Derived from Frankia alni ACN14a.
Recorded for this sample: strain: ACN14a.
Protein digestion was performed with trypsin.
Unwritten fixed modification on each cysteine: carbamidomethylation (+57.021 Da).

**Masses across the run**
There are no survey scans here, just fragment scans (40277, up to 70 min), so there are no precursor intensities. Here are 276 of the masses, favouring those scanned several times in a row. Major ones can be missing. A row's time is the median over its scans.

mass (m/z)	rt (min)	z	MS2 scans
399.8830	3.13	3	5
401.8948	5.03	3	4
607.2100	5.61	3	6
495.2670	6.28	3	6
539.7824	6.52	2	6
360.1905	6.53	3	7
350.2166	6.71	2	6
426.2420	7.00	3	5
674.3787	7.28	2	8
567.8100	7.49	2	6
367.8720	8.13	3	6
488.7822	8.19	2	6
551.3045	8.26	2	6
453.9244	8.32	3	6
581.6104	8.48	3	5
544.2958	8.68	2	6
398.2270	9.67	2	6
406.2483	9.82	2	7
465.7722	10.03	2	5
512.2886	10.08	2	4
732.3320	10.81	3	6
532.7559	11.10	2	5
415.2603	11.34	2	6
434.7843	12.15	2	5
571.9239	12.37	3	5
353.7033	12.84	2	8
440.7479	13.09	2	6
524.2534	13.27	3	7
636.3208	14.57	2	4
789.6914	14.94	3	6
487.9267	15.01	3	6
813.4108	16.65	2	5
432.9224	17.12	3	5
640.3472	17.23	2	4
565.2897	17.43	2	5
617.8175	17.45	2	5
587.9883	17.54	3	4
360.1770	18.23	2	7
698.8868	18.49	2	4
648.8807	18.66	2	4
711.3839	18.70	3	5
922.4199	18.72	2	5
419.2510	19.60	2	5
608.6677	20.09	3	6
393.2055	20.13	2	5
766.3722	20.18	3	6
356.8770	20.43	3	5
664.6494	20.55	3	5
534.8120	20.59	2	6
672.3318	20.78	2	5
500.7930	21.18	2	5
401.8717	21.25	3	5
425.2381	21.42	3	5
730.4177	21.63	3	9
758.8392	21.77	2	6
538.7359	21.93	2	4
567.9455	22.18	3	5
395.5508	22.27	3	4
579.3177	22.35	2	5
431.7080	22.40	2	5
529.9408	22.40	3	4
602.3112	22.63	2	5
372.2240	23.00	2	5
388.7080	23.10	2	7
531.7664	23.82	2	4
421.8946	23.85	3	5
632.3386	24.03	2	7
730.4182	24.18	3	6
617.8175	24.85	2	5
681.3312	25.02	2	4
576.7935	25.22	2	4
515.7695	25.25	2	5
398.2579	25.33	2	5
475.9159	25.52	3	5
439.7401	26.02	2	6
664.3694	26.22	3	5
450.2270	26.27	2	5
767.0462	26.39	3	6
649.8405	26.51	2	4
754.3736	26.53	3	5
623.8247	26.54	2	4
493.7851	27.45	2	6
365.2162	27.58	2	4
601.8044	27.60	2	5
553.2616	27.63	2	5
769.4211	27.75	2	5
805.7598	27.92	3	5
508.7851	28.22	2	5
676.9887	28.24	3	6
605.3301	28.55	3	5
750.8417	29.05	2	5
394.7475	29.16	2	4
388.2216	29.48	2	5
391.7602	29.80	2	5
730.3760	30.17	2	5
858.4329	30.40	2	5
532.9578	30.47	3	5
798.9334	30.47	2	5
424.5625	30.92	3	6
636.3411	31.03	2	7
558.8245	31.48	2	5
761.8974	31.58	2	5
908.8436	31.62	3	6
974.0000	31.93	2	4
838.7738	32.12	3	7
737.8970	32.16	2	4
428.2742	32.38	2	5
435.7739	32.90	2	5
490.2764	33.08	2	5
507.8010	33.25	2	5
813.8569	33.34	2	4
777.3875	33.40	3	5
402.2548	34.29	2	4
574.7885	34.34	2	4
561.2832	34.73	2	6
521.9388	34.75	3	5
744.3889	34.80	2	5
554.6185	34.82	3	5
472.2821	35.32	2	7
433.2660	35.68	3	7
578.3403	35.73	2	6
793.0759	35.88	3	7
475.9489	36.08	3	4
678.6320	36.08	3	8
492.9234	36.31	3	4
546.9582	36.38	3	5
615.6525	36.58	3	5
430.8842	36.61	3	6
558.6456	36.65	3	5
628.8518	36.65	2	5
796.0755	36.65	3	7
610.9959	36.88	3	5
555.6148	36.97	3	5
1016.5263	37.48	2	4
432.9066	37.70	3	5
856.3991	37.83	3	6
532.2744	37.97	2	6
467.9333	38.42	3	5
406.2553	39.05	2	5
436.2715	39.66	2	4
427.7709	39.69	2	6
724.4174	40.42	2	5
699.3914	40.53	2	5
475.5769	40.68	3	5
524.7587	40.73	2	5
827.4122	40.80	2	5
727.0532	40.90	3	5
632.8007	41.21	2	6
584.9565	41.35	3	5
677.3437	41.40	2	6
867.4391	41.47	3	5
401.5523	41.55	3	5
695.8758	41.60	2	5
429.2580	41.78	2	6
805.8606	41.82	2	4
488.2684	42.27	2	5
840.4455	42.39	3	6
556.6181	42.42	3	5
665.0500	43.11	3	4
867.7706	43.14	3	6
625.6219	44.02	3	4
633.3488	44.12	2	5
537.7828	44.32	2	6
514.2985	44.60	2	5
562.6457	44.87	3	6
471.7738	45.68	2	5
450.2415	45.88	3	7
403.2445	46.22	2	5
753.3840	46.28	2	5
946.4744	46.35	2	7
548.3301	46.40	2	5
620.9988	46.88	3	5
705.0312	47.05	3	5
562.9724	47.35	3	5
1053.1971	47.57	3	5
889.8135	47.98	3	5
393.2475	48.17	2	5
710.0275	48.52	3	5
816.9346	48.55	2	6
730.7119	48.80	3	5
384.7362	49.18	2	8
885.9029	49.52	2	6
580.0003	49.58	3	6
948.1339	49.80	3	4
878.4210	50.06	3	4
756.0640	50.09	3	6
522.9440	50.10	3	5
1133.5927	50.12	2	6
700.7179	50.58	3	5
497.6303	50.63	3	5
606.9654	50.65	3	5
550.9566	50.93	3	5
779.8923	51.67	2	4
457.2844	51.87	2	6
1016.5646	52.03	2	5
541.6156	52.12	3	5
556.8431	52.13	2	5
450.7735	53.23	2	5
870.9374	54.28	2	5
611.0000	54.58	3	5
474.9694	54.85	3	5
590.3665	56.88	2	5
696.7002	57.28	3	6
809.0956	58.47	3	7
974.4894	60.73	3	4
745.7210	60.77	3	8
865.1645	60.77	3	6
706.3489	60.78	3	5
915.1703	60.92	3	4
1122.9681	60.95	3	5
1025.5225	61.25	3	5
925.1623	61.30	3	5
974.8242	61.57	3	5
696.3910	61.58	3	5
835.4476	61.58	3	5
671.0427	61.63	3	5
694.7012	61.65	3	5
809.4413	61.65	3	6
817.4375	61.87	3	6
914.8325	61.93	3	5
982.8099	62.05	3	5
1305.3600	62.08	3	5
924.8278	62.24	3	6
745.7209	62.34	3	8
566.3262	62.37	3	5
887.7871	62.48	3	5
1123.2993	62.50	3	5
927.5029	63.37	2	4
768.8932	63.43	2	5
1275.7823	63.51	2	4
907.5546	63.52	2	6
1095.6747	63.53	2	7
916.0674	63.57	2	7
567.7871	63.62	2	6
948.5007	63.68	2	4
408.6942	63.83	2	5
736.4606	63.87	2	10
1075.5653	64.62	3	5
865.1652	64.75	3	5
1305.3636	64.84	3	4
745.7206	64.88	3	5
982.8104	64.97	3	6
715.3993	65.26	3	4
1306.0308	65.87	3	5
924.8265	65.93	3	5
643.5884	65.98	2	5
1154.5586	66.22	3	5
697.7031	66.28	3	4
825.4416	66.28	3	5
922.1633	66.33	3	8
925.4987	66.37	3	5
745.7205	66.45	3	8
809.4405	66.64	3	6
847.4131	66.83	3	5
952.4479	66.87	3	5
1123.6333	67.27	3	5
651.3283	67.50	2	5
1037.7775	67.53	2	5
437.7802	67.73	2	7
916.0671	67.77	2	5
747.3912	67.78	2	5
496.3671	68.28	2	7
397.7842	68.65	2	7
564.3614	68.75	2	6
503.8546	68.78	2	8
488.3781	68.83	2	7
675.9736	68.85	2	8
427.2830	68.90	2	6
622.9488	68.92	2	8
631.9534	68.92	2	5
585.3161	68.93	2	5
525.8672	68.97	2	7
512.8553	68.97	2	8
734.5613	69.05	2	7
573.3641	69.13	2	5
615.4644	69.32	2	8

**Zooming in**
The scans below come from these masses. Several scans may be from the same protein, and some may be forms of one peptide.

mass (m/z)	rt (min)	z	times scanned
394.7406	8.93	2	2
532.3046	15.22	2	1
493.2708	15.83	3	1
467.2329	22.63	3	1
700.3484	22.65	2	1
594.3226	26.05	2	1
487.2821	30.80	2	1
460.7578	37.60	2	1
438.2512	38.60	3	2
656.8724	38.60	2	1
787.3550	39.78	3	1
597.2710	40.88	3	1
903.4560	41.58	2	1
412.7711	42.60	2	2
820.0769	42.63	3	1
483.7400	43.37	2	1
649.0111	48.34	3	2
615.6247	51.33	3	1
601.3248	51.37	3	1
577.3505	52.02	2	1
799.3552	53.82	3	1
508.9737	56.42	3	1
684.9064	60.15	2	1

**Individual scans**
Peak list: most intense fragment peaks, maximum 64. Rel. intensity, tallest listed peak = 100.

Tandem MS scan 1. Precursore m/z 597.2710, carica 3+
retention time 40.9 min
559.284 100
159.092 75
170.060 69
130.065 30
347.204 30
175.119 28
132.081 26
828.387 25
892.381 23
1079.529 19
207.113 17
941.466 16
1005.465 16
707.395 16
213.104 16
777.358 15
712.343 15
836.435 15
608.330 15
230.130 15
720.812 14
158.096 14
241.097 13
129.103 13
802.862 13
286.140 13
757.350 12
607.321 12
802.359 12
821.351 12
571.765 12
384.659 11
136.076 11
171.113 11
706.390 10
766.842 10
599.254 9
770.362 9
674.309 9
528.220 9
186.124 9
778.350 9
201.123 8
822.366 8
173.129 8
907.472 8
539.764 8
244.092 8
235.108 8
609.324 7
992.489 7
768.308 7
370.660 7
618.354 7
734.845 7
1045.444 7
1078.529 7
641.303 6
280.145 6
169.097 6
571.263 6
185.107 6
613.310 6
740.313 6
Interpreted peaks:
175.119	y1 +R
347.204	y3 +TA
559.284	y5 +PD
280.145	y5^2
674.309	y6 +D
821.351	y7 +M(+15.99)
892.381	y8 +A
1005.465	y9 +L
571.765	y10^2 +H
766.842	y13^2 +DQF
802.359	y14^2 +A
757.350	y7-CH4SO
828.387	y8-CH4SO
941.466	y9-CH4SO
1078.529	y10-CH4SO
539.764	y10-CH4SO^2
734.845	y13-CH4SO^2
770.362	y14-CH4SO^2
768.308	b6-NH3
384.659	b6-NH3^2
230.130	a2
528.220	int DQFH
159.092	imm. W
802.862	y14^2 M+1
Interpretation: WADQFHLAM(+15.99)DPDTAR, firm, 99%
Source protein: Phosphomethylpyrimidine synthase (thiC, Q0RSJ3)

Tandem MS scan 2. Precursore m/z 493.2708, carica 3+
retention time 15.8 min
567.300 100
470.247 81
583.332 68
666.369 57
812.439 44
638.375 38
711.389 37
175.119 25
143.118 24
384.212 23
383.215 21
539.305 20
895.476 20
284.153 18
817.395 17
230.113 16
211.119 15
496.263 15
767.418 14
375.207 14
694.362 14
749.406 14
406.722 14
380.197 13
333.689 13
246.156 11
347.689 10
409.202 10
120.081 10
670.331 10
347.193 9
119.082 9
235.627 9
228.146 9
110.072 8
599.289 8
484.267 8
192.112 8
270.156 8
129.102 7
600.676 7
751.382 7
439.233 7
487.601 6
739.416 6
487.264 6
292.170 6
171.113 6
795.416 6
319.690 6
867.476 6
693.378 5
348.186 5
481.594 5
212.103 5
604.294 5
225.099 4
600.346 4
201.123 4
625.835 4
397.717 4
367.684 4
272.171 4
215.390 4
Interpreted peaks:
175.119	y1 +R
246.156	y2 +A
383.215	y3 +H
192.112	y3^2
470.247	y4 +S
235.627	y4^2
583.332	y5 +L
292.170	y5^2
711.389	y6 +Q
812.439	y7 +T
406.722	y7^2
625.835	y13^2
228.146	b2 +AR
496.263	b6
567.300	b7 +A
284.153	b7^2
666.369	b8 +V
333.689	b8^2
767.418	b9 +T
384.212	b9^2
895.476	b10 +Q
693.378	y6-H2O
694.362	y6-NH3
347.193	y6-H2O^2
347.689	y6-NH3^2
795.416	y7-NH3
397.717	y7-H2O^2
211.119	b2-NH3
749.406	b9-H2O
375.207	b9-H2O^2
539.305	a7
638.375	a8
867.476	a10
487.264	precursor-H2O^3
487.601	precursor-NH3^3
201.123	int VT
212.103	int PGG
225.099	int SH
230.113	int TQ
439.233	int PGGGAV
110.072	imm. H
Interpretation: ARPGGGAVTQLSHAR, firm, 99%
Source protein: Phosphomethylpyrimidine synthase (thiC, Q0RSJ3)
Probable co-eluting peptide: AVFADTHAR [z=2] - b2 171.113, y4 484.267, y5 599.289, y6 670.331, y7 817.395

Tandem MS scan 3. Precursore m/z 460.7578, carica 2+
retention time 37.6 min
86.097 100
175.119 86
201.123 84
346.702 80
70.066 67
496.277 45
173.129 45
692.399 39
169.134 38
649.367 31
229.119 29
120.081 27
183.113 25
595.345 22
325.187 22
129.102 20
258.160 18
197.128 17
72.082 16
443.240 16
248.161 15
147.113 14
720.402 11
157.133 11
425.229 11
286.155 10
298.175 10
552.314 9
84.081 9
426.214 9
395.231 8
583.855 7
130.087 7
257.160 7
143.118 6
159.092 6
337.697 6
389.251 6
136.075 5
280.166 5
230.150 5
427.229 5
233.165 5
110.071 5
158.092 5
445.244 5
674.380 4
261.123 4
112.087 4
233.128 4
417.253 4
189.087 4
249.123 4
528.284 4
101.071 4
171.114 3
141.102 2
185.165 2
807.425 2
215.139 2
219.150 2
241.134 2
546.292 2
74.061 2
Interpreted peaks:
147.113	y1 +K
248.161	y2 +T
395.231	y3 +F
496.277	y4 +T
595.345	y5 +V
298.175	y5^2
692.399	y6 +P
346.702	y6^2
807.425	y7 +D
229.119	b2 +LD
129.102	y1-H2O
130.087	y1-NH3
230.150	y2-H2O
337.697	y6-H2O^2
201.123	a2
169.134	int PV-CO
197.128	int PV
249.123	int TF
445.244	int PVTF
546.292	int PVTFT
70.066	imm. P
72.082	imm. V
74.061	imm. T
84.081	imm. K-NH3
86.097	imm. L/I
120.081	imm. F
Interpretation: LDPVTFTK, firm, 99%
Source protein: Membrane protein (FRAAL0925, Q0RS74)

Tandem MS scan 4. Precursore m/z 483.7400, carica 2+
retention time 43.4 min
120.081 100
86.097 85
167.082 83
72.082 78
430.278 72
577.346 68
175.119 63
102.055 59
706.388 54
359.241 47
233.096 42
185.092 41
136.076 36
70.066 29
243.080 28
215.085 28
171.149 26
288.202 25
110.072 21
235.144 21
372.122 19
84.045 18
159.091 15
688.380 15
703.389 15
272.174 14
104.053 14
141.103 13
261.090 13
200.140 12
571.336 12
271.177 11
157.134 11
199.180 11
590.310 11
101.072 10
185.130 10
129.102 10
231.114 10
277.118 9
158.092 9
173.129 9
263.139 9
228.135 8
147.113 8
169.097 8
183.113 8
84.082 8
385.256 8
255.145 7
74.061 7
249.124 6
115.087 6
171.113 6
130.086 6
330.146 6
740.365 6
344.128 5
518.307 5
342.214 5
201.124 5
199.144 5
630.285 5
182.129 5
Interpreted peaks:
175.119	y1 +R
288.202	y2 +L
359.241	y3 +A
430.278	y4 +A
577.346	y5 +F
706.388	y6 +E
261.090	b2 +EM
158.092	y1-NH3
271.177	y2-NH3
342.214	y3-NH3
688.380	y6-H2O
243.080	b2-H2O
372.122	b3-H2O
102.055	a1
233.096	a2
157.134	int AL-CO
185.130	int AL
249.124	int EF-CO
277.118	int EF
84.045	imm. E-H2O
86.097	imm. L/I
104.053	imm. M
120.081	imm. F
Interpretation: EMEFAALR, firm, 99%
Source protein: Phosphomethylpyrimidine synthase (thiC, Q0RSJ3)

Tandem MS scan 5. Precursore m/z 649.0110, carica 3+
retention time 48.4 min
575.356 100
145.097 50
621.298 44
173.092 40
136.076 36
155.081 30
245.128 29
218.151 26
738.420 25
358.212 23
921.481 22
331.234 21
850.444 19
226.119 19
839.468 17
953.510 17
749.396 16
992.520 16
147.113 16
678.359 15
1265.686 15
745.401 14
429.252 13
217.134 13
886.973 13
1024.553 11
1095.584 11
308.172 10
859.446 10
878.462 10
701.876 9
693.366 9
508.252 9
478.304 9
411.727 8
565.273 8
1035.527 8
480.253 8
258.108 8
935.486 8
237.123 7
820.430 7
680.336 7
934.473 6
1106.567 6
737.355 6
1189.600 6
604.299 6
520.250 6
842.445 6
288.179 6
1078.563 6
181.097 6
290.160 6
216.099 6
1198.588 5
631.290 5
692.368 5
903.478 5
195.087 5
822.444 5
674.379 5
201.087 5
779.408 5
Interpreted peaks:
147.113	y1 +K
218.151	y2 +A
331.234	y3 +L
478.304	y4 +F
575.356	y5 +P
288.179	y5^2
738.420	y6 +Y
839.468	y7 +T
953.510	y8 +N
1024.553	y9 +A
1095.584	y10 +A
1265.686	y12 +GL
701.876	y13^2 +H
886.973	y17^2
173.092	b2 +AT
680.336	b7
737.355	b8 +G
850.444	b9 +L
921.481	b10 +A
992.520	b11 +A
1106.567	b12 +N
822.444	y7-NH3
411.727	y7-NH3^2
1078.563	y10-NH3
693.366	y13-NH3^2
842.445	y16-H2O^2
878.462	y17-NH3^2
155.081	b2-H2O
226.119	b3-H2O
903.478	b10-H2O
1189.600	b13-H2O
145.097	a2
195.087	int HG
201.087	int AE
216.099	int NT
217.134	int PF-CO
245.128	int PF
258.108	int AEG
308.172	int GLH
358.212	int PFL
429.252	int PFLA
136.076	imm. Y
Interpretation: ATAEGLHGLAANTYPFLAK, firm, 99%
Source protein: Membrane protein (FRAAL0925, Q0RS74)

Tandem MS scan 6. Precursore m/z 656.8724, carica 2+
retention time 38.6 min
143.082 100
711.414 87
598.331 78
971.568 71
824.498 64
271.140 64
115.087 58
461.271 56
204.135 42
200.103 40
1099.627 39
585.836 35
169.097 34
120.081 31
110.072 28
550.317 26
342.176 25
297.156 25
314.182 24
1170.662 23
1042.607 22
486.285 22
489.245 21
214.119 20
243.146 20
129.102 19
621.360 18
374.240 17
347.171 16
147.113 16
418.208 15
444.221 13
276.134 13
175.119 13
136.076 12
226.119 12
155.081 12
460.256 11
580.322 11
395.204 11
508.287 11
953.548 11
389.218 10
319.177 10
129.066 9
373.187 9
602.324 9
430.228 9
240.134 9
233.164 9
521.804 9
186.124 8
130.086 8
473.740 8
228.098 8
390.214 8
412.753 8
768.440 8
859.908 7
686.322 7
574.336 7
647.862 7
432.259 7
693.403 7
Interpreted peaks:
147.113	y1 +K
204.135	y2 +G
374.240	y4 +GL
461.271	y5 +S
598.331	y6 +H
711.414	y7 +L
824.498	y8 +I
412.753	y8^2
971.568	y9 +F
486.285	y9^2
1042.607	y10 +A
521.804	y10^2
1099.627	y11 +G
550.317	y11^2
1170.662	y12 +A
585.836	y12^2
621.360	y13^2 +A
143.082	b2 +AA
214.119	b3 +A
271.140	b4 +G
342.176	b5 +A
489.245	b6 +F
602.324	b7 +I
129.102	y1-H2O
130.086	y1-NH3
580.322	y6-H2O
693.403	y7-H2O
115.087	a2
186.124	a3
243.146	a4
314.182	a5
574.336	a7
647.862	precursor-H2O^2
129.066	int AG
200.103	int AAG
276.134	int GAF
347.171	int AGAF
389.218	int GAFI
395.204	int LHSG
110.072	imm. H
120.081	imm. F
Interpretation: AAAGAFILHSGLGK, firm, 99%
Source protein: Membrane protein (FRAAL0925, Q0RS74)

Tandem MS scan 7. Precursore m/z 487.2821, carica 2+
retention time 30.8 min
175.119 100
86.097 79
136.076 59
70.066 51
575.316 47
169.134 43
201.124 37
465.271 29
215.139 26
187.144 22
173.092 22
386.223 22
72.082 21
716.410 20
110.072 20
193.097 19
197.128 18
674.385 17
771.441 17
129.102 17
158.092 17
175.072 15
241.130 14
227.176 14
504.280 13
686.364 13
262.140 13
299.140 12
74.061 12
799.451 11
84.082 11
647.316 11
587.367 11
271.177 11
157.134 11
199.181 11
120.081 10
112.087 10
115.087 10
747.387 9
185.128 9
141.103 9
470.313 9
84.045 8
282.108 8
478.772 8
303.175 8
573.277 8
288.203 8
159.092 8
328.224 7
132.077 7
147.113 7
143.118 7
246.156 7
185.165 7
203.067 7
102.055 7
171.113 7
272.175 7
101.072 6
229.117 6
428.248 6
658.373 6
Interpreted peaks:
175.119	y1 +R
288.203	y2 +L
587.367	y4 +WI
716.410	y5 +E
573.277	b4
686.364	b5 +I
799.451	b6 +L
158.092	y1-NH3
271.177	y2-NH3
428.248	y6-NH3^2
241.130	b2-NH3
74.061	a1
478.772	precursor-NH3^2
84.045	imm. E-H2O
86.097	imm. L/I
102.055	imm. E
112.087	imm. R-NH3
159.092	imm. W
Interpretation: TREWILR, firm, 99%
Source protein: Phosphomethylpyrimidine synthase (thiC, Q0RSJ3)

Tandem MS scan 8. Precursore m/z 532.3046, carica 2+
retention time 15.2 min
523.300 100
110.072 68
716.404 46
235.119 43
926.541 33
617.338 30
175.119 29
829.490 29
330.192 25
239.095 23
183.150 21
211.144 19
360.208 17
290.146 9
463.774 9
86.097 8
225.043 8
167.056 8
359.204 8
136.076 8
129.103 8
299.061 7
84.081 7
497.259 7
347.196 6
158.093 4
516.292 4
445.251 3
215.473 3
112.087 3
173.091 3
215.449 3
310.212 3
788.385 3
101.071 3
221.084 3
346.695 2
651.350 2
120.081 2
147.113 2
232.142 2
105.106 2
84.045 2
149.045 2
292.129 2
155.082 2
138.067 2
Interpreted peaks:
175.119	y1 +R
445.251	y4 +AQA
516.292	y5 +A
617.338	y6 +T
716.404	y7 +V
829.490	y8 +L
926.541	y9 +P
463.774	y9^2
235.119	b2 +HP
158.093	y1-NH3
330.192	b3-H2O
523.300	precursor-H2O^2
155.082	int TA-H2O
173.091	int TA
183.150	int PL-CO
211.144	int PL
310.212	int PLV
84.045	imm. Q-NH3
86.097	imm. L/I
101.071	imm. Q
110.072	imm. H
112.087	imm. R-NH3
Interpretation: HPLVTAAQAR, firm, 99%
Source protein: Oxidoreductase (FRAAL5403, Q0RES0)

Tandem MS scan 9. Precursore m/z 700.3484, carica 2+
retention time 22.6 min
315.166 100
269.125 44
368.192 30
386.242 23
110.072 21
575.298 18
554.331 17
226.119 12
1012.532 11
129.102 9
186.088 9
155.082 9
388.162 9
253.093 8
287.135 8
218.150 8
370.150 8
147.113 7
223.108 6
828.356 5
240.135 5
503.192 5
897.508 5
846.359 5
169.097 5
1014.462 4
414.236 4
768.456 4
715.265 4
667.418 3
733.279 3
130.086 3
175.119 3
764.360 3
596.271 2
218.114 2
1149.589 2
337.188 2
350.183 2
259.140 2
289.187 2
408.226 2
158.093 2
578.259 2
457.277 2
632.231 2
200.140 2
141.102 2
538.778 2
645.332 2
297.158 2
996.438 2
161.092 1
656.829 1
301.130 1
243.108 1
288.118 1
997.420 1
Interpreted peaks:
147.113	y1 +K
218.150	y2 +A
289.187	y3 +A
386.242	y4 +P
457.277	y5 +A
554.331	y6 +P
667.418	y7 +L
768.456	y8 +T
897.508	y9 +E
1012.532	y10 +D
1149.589	y11 +H
575.298	y11^2
656.829	y12^2 +Y
388.162	b3 +SYH
503.192	b4 +D
632.231	b5 +E
733.279	b6 +T
846.359	b7 +L
1014.462	b9 +PA
129.102	y1-H2O
130.086	y1-NH3
200.140	y2-H2O
370.150	b3-H2O
715.265	b6-H2O
828.356	b7-H2O
996.438	b9-H2O
223.108	a2
240.135	int APA
337.188	int PAPA
408.226	int PAPAA
110.072	imm. H
Interpretation: SYHDETLPAPAAK, firm, 99%
Source protein: Phosphomethylpyrimidine synthase (thiC, Q0RSJ3)

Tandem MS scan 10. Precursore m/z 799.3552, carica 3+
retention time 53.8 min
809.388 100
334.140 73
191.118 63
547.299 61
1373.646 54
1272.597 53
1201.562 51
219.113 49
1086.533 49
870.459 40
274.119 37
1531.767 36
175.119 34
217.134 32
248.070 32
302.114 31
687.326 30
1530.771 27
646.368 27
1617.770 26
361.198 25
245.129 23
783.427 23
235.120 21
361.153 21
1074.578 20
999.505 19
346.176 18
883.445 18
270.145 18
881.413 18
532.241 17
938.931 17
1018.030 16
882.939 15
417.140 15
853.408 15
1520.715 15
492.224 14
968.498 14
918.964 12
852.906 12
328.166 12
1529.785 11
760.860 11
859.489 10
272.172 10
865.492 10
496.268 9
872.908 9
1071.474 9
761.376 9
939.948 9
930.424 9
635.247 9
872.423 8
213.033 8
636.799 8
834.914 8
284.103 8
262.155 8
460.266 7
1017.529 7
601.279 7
Interpreted peaks:
175.119	y1 +R
361.198	y2 +W
460.266	y3 +V
547.299	y4 +S
646.368	y5 +V
783.427	y6 +H
870.459	y7 +S
999.505	y8 +E
1086.533	y9 +S
1201.562	y10 +D
601.279	y10^2
1272.597	y11 +A
636.799	y11^2
1373.646	y12 +T
687.326	y12^2
1520.715	y13 +F
760.860	y13^2
1617.770	y14 +P
809.388	y14^2
852.906	y15^2 +S
881.413	y16^2 +G
938.931	y17^2 +D
219.113	b2 +FA
334.140	b3 +D
635.247	b5 +WD
872.908	y16-NH3^2
191.118	a2
217.134	int PF-CO
245.129	int PF
274.119	int DW-CO
302.114	int DW
328.166	int PFT-H2O
346.176	int PFT
417.140	int DWD
532.241	int PFTAD
853.408	y15^2 M+1
Interpretation: FADWDGSPFTADSESHVSVWR, firm, 99%
Source protein: Methyltransferase (Partial match) (FRAAL5043, Q0RFQ8)

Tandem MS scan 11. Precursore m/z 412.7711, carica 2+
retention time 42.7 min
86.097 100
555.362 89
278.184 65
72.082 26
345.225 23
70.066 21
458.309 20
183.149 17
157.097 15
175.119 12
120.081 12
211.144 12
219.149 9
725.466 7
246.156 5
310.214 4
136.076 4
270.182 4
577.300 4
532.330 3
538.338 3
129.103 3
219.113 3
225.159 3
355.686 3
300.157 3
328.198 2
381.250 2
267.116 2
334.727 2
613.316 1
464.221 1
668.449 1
Interpreted peaks:
175.119	y1 +R
246.156	y2 +A
345.225	y3 +V
458.309	y4 +L
555.362	y5 +P
278.184	y5^2
668.449	y6 +L
334.727	y6^2
725.466	y7 +G
157.097	b2 +VG
270.182	b3 +L
328.198	y3-NH3
538.338	y5-NH3
129.103	a2
183.149	int LP-CO
211.144	int LP
310.214	int PLV
381.250	int GLPL
70.066	imm. P
72.082	imm. V
86.097	imm. L/I
Interpretation: VGLPLVAR, firm, 99%
Source protein: Methyltransferase (Partial match) (FRAAL5043, Q0RFQ8)

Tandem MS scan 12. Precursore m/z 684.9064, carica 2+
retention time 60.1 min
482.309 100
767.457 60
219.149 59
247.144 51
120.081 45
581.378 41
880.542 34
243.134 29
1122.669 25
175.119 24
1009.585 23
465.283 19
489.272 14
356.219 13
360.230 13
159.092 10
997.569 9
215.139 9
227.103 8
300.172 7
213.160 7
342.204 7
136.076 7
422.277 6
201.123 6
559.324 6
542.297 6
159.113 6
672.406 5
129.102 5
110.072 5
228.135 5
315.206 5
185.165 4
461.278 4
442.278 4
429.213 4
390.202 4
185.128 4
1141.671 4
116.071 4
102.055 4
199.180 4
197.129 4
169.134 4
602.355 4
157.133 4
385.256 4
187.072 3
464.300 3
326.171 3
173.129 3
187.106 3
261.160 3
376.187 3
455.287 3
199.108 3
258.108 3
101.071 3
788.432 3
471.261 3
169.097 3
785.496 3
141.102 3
Interpreted peaks:
175.119	y1 +R
385.256	y3 +PI
482.309	y4 +P
581.378	y5 +V
767.457	y6 +W
880.542	y7 +L
1009.585	y8 +E
1122.669	y9 +L
247.144	b2 +FV
360.230	b3 +L
489.272	b4 +E
602.355	b5 +L
788.432	b6 +W
464.300	y4-H2O
465.283	y4-NH3
471.261	b4-H2O
219.149	a2
461.278	a4
169.134	int VP-CO
185.165	int VL-CO
197.129	int VP
213.160	int VL
215.139	int LE-CO
243.134	int LE
300.172	int LW
342.204	int VLE
356.219	int LEL
429.213	int ELW
455.287	int VLEL
542.297	int LELW
102.055	imm. E
120.081	imm. F
159.092	imm. W
Interpretation: FVLELWVPPIR, firm, 99%
Source protein: Methyltransferase (Partial match) (FRAAL5043, Q0RFQ8)

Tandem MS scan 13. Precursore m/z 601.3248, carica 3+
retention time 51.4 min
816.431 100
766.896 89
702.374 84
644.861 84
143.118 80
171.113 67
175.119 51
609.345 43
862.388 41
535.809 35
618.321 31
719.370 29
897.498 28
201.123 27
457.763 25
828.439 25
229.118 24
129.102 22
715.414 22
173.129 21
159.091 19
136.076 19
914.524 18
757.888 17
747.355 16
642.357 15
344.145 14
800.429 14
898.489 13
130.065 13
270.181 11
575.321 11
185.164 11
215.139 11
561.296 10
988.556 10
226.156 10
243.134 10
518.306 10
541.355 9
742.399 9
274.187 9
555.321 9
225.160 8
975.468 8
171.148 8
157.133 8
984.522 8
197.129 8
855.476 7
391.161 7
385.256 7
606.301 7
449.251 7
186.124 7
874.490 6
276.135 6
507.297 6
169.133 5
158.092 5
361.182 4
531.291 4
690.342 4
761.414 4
Interpreted peaks:
175.119	y1 +R
385.256	y3 +PI
541.355	y4 +R
914.524	y7 +PFE
457.763	y7^2
507.297	y8^2 +V
535.809	y9^2 +G
609.345	y10^2 +F
644.861	y11^2 +A
702.374	y12^2 +D
766.896	y13^2 +E
816.431	y14^2 +V
171.113	b2 +AV
270.181	b3 +V
757.888	b14^2
158.092	y1-NH3
897.498	y7-NH3
449.251	y7-NH3^2
143.118	a2
169.133	int VP-CO
197.129	int VP
201.123	int VE-CO
229.118	int VE
276.135	int AFG
344.145	int VED
391.161	int DAFG
Interpretation: AVVEDAFGVPFERPIR, firm, 99%
Source protein: Oxidoreductase (FRAAL5403, Q0RES0)

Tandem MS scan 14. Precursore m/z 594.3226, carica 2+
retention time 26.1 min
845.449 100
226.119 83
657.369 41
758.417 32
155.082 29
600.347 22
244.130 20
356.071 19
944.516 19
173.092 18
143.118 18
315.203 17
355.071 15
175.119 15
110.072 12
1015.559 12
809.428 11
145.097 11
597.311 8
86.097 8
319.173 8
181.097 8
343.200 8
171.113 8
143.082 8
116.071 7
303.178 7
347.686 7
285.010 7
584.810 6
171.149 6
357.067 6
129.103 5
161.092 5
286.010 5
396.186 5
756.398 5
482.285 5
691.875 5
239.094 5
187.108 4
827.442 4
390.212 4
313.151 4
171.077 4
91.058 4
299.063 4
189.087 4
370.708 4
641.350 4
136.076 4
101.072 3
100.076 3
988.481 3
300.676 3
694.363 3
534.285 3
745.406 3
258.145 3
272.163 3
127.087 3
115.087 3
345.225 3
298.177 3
Interpreted peaks:
175.119	y1 +R
319.173	y3 +GS
390.212	y4 +A
600.347	y6 +PL
300.676	y6^2
657.369	y7 +G
758.417	y8 +T
845.449	y9 +S
944.516	y10 +V
1015.559	y11 +A
173.092	b2 +AT
244.130	b3 +A
343.200	b4 +V
370.708	y8-H2O^2
827.442	y9-H2O
155.082	b2-H2O
226.119	b3-H2O
145.097	a2
315.203	a4
143.118	int AV-CO
161.092	int ST-CO
171.077	int ST-H2O
171.113	int AV
187.108	int VS
189.087	int ST
258.145	int AVS
272.163	int TAV
86.097	imm. L/I
Interpretation: ATAVSTGPLAGSR, firm, 99%
Source protein: Phosphomethylpyrimidine synthase (thiC, Q0RSJ3)

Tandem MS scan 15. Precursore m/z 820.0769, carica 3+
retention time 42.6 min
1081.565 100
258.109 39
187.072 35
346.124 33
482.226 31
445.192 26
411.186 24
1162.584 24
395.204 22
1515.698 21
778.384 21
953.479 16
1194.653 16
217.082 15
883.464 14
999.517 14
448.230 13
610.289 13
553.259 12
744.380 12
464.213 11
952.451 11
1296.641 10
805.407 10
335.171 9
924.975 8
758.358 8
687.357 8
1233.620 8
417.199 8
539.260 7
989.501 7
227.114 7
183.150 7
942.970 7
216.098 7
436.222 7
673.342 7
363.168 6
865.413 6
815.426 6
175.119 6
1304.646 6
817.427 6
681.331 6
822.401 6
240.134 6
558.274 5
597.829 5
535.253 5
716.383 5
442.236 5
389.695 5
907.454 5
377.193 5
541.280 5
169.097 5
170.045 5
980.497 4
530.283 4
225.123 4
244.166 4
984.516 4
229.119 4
Interpreted peaks:
227.114	y2 +AH
395.204	y4 +PA
539.260	y6 +GS
681.331	y8 +AA
389.695	y9^2 +P
865.413	y10 +S
952.451	y11 +S
1162.584	y13 +PI
1233.620	y14 +A
1304.646	y15 +A
805.407	y18^2 +PAH
953.479	y22^2
225.123	b2 +(-17.03)-QL
411.186	b4 +GE
482.226	b5 +A
553.259	b6 +A
610.289	b7 +G
778.384	b9 +PA
1296.641	b15
924.975	b21^2
377.193	y4-H2O
464.213	b5-H2O
535.253	b6-H2O
980.497	b23-NH3^2
216.098	int AGS
240.134	int PAA
258.109	int GEA
448.230	int PAHAA
Interpretation: (-17.03)-QLGEAAGPAAPAHAAPISSPAAGSPAAH, firm, 99%
Source protein: DUF5130 domain-containing protein (FRAAL1854, Q0RPM6)
Probable co-eluting peptide: SEEVLPTPSEANPIR [z=2] - y1 175.119, b2 217.082, b3 346.124, b4 445.192, b5 558.274, y8 883.464, y9 984.516, y10 1081.565, y11 1194.653

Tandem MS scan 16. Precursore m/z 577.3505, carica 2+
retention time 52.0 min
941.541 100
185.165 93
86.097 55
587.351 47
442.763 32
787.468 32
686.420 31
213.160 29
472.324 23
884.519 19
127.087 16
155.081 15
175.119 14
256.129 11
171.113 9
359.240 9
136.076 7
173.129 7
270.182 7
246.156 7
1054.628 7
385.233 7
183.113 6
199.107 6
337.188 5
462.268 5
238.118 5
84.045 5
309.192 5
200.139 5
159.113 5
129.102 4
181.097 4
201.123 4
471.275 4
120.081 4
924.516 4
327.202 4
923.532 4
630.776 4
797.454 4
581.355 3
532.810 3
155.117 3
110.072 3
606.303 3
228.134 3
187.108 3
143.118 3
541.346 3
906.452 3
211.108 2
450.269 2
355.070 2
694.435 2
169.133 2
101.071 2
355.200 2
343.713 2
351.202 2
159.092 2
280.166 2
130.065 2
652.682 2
Interpreted peaks:
175.119	y1 +R
246.156	y2 +A
359.240	y3 +L
472.324	y4 +L
587.351	y5 +D
686.420	y6 +V
343.713	y6^2
787.468	y7 +T
884.519	y8 +P
442.763	y8^2
941.541	y9 +G
471.275	y9^2
1054.628	y10 +L
213.160	b2 +VL
270.182	b3 +G
385.233	y7-H2O^2
923.532	y9-H2O
924.516	y9-NH3
462.268	y9-H2O^2
450.269	b5-H2O
185.165	a2
127.087	int GP-CO
143.118	int LG-CO
155.081	int GP
171.113	int LG
173.129	int TV-CO
181.097	int PT-H2O
183.113	int TV-H2O
199.107	int PT
201.123	int TV
238.118	int GPT-H2O
256.129	int GPT
355.200	int GPTV
86.097	imm. L/I
Interpretation: VLGPTVDLLAR, firm, 99%
Source protein: Methyltransferase (Partial match) (FRAAL5043, Q0RFQ8)

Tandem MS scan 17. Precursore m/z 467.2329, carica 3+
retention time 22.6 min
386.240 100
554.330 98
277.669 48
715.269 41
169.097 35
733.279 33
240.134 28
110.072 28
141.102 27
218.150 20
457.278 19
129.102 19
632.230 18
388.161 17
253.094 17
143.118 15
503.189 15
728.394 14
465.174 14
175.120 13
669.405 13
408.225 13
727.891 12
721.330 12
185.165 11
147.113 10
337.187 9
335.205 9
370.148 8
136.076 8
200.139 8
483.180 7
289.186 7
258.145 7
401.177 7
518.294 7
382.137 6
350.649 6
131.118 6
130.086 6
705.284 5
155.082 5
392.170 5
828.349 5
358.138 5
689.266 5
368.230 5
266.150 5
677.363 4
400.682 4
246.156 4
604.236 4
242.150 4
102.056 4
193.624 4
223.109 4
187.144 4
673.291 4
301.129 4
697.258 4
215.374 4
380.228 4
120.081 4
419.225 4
The same neutral mass as scan 9, at another charge and at about the same time. Recurring here: scan 9's b5, b6, y1, y2, y3, y4, y5 and y6.
Interpreted peaks:
147.113	y1 +K
218.150	y2 +A
289.186	y3 +A
386.240	y4 +P
193.624	y4^2
457.278	y5 +A
554.330	y6 +P
277.669	y6^2
388.161	b3 +SYH
503.189	b4 +D
632.230	b5 +E
733.279	b6 +T
129.102	y1-H2O
130.086	y1-NH3
200.139	y2-H2O
368.230	y4-H2O
370.148	b3-H2O
715.269	b6-H2O
358.138	b6-H2O^2
828.349	b7-H2O
223.109	a2
604.236	a5
705.284	a6
141.102	int PA-CO
169.097	int PA
240.134	int APA
253.094	int HD
266.150	int PAP
301.129	int YH
337.187	int PAPA
382.137	int HDE
408.225	int PAPAA
483.180	int HDET
102.056	imm. E
110.072	imm. H
136.076	imm. Y
Interpretation: SYHDETLPAPAAK, firm, 99%
Source protein: Phosphomethylpyrimidine synthase (thiC, Q0RSJ3)

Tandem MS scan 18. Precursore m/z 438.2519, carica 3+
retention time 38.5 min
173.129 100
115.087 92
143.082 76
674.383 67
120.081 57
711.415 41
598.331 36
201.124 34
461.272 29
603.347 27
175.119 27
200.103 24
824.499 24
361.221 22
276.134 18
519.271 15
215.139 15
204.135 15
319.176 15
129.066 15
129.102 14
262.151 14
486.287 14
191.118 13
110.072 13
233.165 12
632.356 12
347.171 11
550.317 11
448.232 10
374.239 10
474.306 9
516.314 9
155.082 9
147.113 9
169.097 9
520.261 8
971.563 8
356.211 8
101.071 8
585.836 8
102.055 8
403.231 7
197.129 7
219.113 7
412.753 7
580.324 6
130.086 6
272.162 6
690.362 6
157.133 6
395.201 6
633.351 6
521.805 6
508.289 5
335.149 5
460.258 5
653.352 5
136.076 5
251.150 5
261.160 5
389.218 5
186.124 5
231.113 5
Same neutral mass as scan 6, in a different charge state and at about the same time. Shared peaks include scan 6's y7, y8, y8^2, y9, y9^2, y10^2, y11^2 and y12^2.
Interpreted peaks:
147.113	y1 +K
204.135	y2 +G
374.239	y4 +GL
461.272	y5 +S
598.331	y6 +H
711.415	y7 +L
356.211	y7^2
824.499	y8 +I
412.753	y8^2
971.563	y9 +F
486.287	y9^2
521.805	y10^2 +A
550.317	y11^2 +G
585.836	y12^2 +A
143.082	b2 +AA
129.102	y1-H2O
130.086	y1-NH3
580.324	y6-H2O
115.087	a2
186.124	a3
101.071	int AG-CO
129.066	int AG
191.118	int AF-CO
200.103	int AAG
219.113	int AF
233.165	int FI-CO
251.150	int LH
261.160	int FI
276.134	int GAF
347.171	int AGAF
389.218	int GAFI
395.201	int LHSG
110.072	imm. H
120.081	imm. F
Interpretation: AAAGAFILHSGLGK, firm, 99%
Source protein: Membrane protein (FRAAL0925, Q0RS74)

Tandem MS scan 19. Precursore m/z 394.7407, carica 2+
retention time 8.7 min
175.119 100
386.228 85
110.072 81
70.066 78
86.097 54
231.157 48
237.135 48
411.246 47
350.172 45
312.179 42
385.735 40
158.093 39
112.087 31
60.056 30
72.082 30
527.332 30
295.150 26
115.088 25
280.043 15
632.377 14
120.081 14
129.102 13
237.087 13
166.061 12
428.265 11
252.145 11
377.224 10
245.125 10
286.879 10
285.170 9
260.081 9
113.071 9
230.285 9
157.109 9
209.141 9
Interpreted peaks:
175.119	y1 +R
632.377	y6
527.332	b5
157.109	y1-H2O
158.093	y1-NH3
245.125	y2-NH3
385.735	precursor-H2O^2
386.228	precursor-NH3^2
72.082	imm. V
86.097	imm. L/I
112.087	imm. R-NH3
Interpretation: RVTGISR, tentative, 40%; or RTGIVSR, speculative, 15%
More than one sequence is compatible with the scan.
Source protein: Tryptophan synthase alpha chain (trpA, Q0RFY1), if the peptide is right

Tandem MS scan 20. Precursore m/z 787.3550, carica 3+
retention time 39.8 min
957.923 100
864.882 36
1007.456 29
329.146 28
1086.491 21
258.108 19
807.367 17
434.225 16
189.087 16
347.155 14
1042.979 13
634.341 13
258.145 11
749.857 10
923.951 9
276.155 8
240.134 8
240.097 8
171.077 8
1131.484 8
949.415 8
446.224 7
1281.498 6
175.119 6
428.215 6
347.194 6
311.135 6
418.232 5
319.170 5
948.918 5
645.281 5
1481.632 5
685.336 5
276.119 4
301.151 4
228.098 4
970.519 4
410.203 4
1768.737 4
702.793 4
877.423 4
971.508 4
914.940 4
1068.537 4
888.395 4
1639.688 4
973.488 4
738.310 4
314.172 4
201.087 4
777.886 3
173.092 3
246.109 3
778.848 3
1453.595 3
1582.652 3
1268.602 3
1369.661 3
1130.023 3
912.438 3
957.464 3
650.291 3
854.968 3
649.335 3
Interpreted peaks:
276.155	y2 +EK
347.194	y3 +A
434.225	y4 +S
634.341	y6 +SI
912.438	y8 +YD
1068.537	y9 +R
1268.602	y11 +AE
1369.661	y12 +T
685.336	y12^2
749.857	y13^2 +E
807.367	y14^2 +D
864.882	y15^2 +D
957.923	y16^2 +W
1042.979	y18^2 +AV
1086.491	y19^2 +S
189.087	b2 +TS
276.119	b3 +S
347.155	b4 +A
446.224	b5 +V
258.145	y2-H2O
948.918	y16-H2O^2
949.415	y16-NH3^2
171.077	b2-H2O
258.108	b3-H2O
329.146	b4-H2O
428.215	b5-H2O
418.232	a5
173.092	int TA
201.087	int AE
228.098	int SSA-H2O
246.109	int SSA
Interpretation: TSSAVWDDETAERYDSISAEK, firm, 99%
Source protein: Methyltransferase (Partial match) (FRAAL5043, Q0RFQ8)

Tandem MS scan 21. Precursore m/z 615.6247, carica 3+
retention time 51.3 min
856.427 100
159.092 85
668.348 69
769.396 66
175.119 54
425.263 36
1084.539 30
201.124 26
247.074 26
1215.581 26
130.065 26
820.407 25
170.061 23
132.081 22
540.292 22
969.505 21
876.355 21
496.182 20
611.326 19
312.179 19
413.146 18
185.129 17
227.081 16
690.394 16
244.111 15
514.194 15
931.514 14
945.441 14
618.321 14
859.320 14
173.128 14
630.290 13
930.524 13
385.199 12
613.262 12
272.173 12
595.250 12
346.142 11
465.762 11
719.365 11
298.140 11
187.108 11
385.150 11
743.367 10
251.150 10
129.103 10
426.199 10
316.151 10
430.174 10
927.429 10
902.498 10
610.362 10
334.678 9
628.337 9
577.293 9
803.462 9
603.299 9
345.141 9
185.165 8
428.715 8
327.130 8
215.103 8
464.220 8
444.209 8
Interpreted peaks:
175.119	y1 +R
312.179	y2 +H
425.263	y3 +I
540.292	y4 +D
611.326	y5 +A
668.348	y6 +G
334.678	y6^2
769.396	y7 +T
385.199	y7^2
856.427	y8 +S
428.715	y8^2
969.505	y9 +L
1084.539	y10 +D
1215.581	y11 +M
244.111	b2 +WG
430.174	b4 +AD
630.290	b6 +TV
876.355	b8 +MD
173.128	int TV-CO
201.124	int TV
247.074	int MD
251.150	int IH
298.140	int DTV-H2O
316.151	int DTV
345.141	int GADT
346.142	int VMD
159.092	imm. W
Interpretation: WGADTVMDLSTGADIHR, firm, 99%
Source protein: Phosphomethylpyrimidine synthase (thiC, Q0RSJ3)

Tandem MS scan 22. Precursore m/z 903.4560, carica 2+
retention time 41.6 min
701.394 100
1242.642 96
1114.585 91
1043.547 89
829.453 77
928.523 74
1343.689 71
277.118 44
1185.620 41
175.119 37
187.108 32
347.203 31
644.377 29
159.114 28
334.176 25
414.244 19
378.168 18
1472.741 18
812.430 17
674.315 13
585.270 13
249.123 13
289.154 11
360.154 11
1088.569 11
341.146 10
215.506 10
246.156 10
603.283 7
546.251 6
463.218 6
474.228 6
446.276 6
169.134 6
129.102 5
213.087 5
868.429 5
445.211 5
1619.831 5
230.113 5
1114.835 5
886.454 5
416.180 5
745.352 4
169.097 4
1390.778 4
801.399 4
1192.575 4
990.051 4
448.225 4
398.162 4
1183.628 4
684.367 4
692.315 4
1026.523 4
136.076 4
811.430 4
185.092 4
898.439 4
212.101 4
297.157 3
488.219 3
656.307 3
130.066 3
Interpreted peaks:
175.119	y1 +R
246.156	y2 +A
347.203	y3 +T
446.276	y4 +V
644.377	y6 +PT
701.394	y7 +G
829.453	y8 +Q
928.523	y9 +V
1043.547	y10 +D
1114.585	y11 +A
1185.620	y12 +A
1242.642	y13 +G
1343.689	y14 +T
1472.741	y15 +E
187.108	b2 +SV
334.176	b3 +F
463.218	b4 +E
692.315	b7 +TGA
684.367	y7-NH3
812.430	y8-NH3
1026.523	y10-NH3
801.399	y16-H2O^2
169.097	b2-H2O
445.211	b4-H2O
546.251	b5-H2O
603.283	b6-H2O
674.315	b7-H2O
745.352	b8-H2O
159.114	a2
212.101	int TGA-H2O
230.113	int TGA
249.123	int FE-CO
277.118	int FE
360.154	int FET-H2O
378.168	int FET
Interpretation: SVFETGAADVQGPTVTAR, firm, 99%
Source protein: Oxidoreductase (FRAAL5403, Q0RES0)

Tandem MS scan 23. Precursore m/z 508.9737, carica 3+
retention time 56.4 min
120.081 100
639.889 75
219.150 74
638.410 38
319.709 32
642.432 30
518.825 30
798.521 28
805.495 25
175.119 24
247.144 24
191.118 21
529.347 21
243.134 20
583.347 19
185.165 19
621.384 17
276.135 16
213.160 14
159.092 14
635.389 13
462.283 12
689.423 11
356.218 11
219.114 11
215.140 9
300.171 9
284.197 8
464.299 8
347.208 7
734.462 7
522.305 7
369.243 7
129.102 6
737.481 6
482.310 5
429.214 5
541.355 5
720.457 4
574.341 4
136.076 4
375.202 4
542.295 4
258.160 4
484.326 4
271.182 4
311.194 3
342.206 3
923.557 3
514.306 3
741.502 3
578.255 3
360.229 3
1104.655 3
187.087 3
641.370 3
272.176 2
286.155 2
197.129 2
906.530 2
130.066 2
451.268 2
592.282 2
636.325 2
Against scan 12, the neutral mass is about 156.10 Da heavier. Recurring here: that scan's b2, b3 and y1. Shifted by that mass: scan 12's y3 to 541.355 (y4 here), y4 to 638.410 (y5 here), y5 to 737.481 (y6 here), y6 to 923.557 (y7 here).
Interpreted peaks:
175.119	y1 +R
541.355	y4 +PIR
271.182	y4^2
638.410	y5 +P
319.709	y5^2
737.481	y6 +V
369.243	y6^2
923.557	y7 +W
462.283	y7^2
518.825	y8^2 +L
583.347	y9^2 +E
639.889	y10^2 +L
689.423	y11^2 +V
247.144	b2 +FV
360.229	b3 +L
621.384	y5-NH3
311.194	y5-NH3^2
720.457	y6-NH3
906.530	y7-NH3
574.341	y9-H2O^2
219.150	a2
185.165	int VL-CO
197.129	int VP
213.160	int VL
215.140	int LE-CO
243.134	int LE
258.160	int WV-CO
272.176	int LW-CO
286.155	int WV
300.171	int LW
342.206	int VLE
356.218	int LEL
429.214	int ELW
464.299	int PPIR
542.295	int LELW
120.081	imm. F
159.092	imm. W
Interpretation: FVLELWVPPIRR, firm, 99%
Source protein: Methyltransferase (Partial match) (FRAAL5043, Q0RFQ8)
Probable co-eluting peptide: AFGVIGLLAR [z=2] - b2 219.114, b3 276.135, b4 375.202, y5 529.347, y6 642.432, y7 741.502, y8 798.521

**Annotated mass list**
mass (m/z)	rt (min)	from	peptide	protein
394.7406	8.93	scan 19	RVTGISR (only a guess)	trpA, if the peptide is right
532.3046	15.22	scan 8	HPLVTAAQAR	Oxidoreductase (Q0RES0)
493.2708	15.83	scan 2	ARPGGGAVTQLSHAR	thiC
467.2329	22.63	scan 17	SYHDETLPAPAAK	thiC
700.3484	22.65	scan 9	SYHDETLPAPAAK	thiC
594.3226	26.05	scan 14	ATAVSTGPLAGSR	thiC
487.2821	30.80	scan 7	TREWILR	thiC
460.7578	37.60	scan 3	LDPVTFTK	Membrane protein (Q0RS74)
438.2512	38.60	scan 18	AAAGAFILHSGLGK	Membrane protein (Q0RS74)
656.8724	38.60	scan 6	AAAGAFILHSGLGK	Membrane protein (Q0RS74)
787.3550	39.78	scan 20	TSSAVWDDETAERYDSISAEK	Methyltransferase (Partial match) (Q0RFQ8)
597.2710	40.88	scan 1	WADQFHLAM(+15.99)DPDTAR	thiC
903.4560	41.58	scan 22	SVFETGAADVQGPTVTAR	Oxidoreductase (Q0RES0)
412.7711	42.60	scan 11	VGLPLVAR	Methyltransferase (Partial match) (Q0RFQ8)
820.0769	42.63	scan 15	(-17.03)-QLGEAAGPAAPAHAAPISSPAAGSPAAH	DUF5130 domain-containing protein (Q0RPM6)
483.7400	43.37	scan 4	EMEFAALR	thiC
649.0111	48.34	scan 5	ATAEGLHGLAANTYPFLAK	Membrane protein (Q0RS74)
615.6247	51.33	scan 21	WGADTVMDLSTGADIHR	thiC
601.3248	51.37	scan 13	AVVEDAFGVPFERPIR	Oxidoreductase (Q0RES0)
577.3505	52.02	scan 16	VLGPTVDLLAR	Methyltransferase (Partial match) (Q0RFQ8)
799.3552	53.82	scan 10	FADWDGSPFTADSESHVSVWR	Methyltransferase (Partial match) (Q0RFQ8)
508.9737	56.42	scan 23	FVLELWVPPIRR	Methyltransferase (Partial match) (Q0RFQ8)
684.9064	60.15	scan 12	FVLELWVPPIR	Methyltransferase (Partial match) (Q0RFQ8)

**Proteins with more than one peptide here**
- Scans 1, 2, 4, 7, 9, 14, 17 and 21: 7 peptides of Phosphomethylpyrimidine synthase (thiC, Q0RSJ3). These scans cover residues 69-81, 154-168, 175-182, 249-272 and 536-563 of its 656 residues.
- Scans 3, 5, 6 and 18: 3 peptides of Membrane protein (FRAAL0925, Q0RS74). These scans cover residues 17-30 and 36-62 of its 148 residues.
- Scans 8, 13 and 22: 3 peptides of Oxidoreductase (FRAAL5403, Q0RES0). These scans cover residues 67-76, 96-111 and 122-139 of its 324 residues.
- Scans 10, 11, 12, 16, 20 and 23: 6 peptides of Methyltransferase (Partial match) (FRAAL5043, Q0RFQ8). These scans cover residues 63-83, 88-98, 115-122, 200-211 and 283-303 of its 312 residues.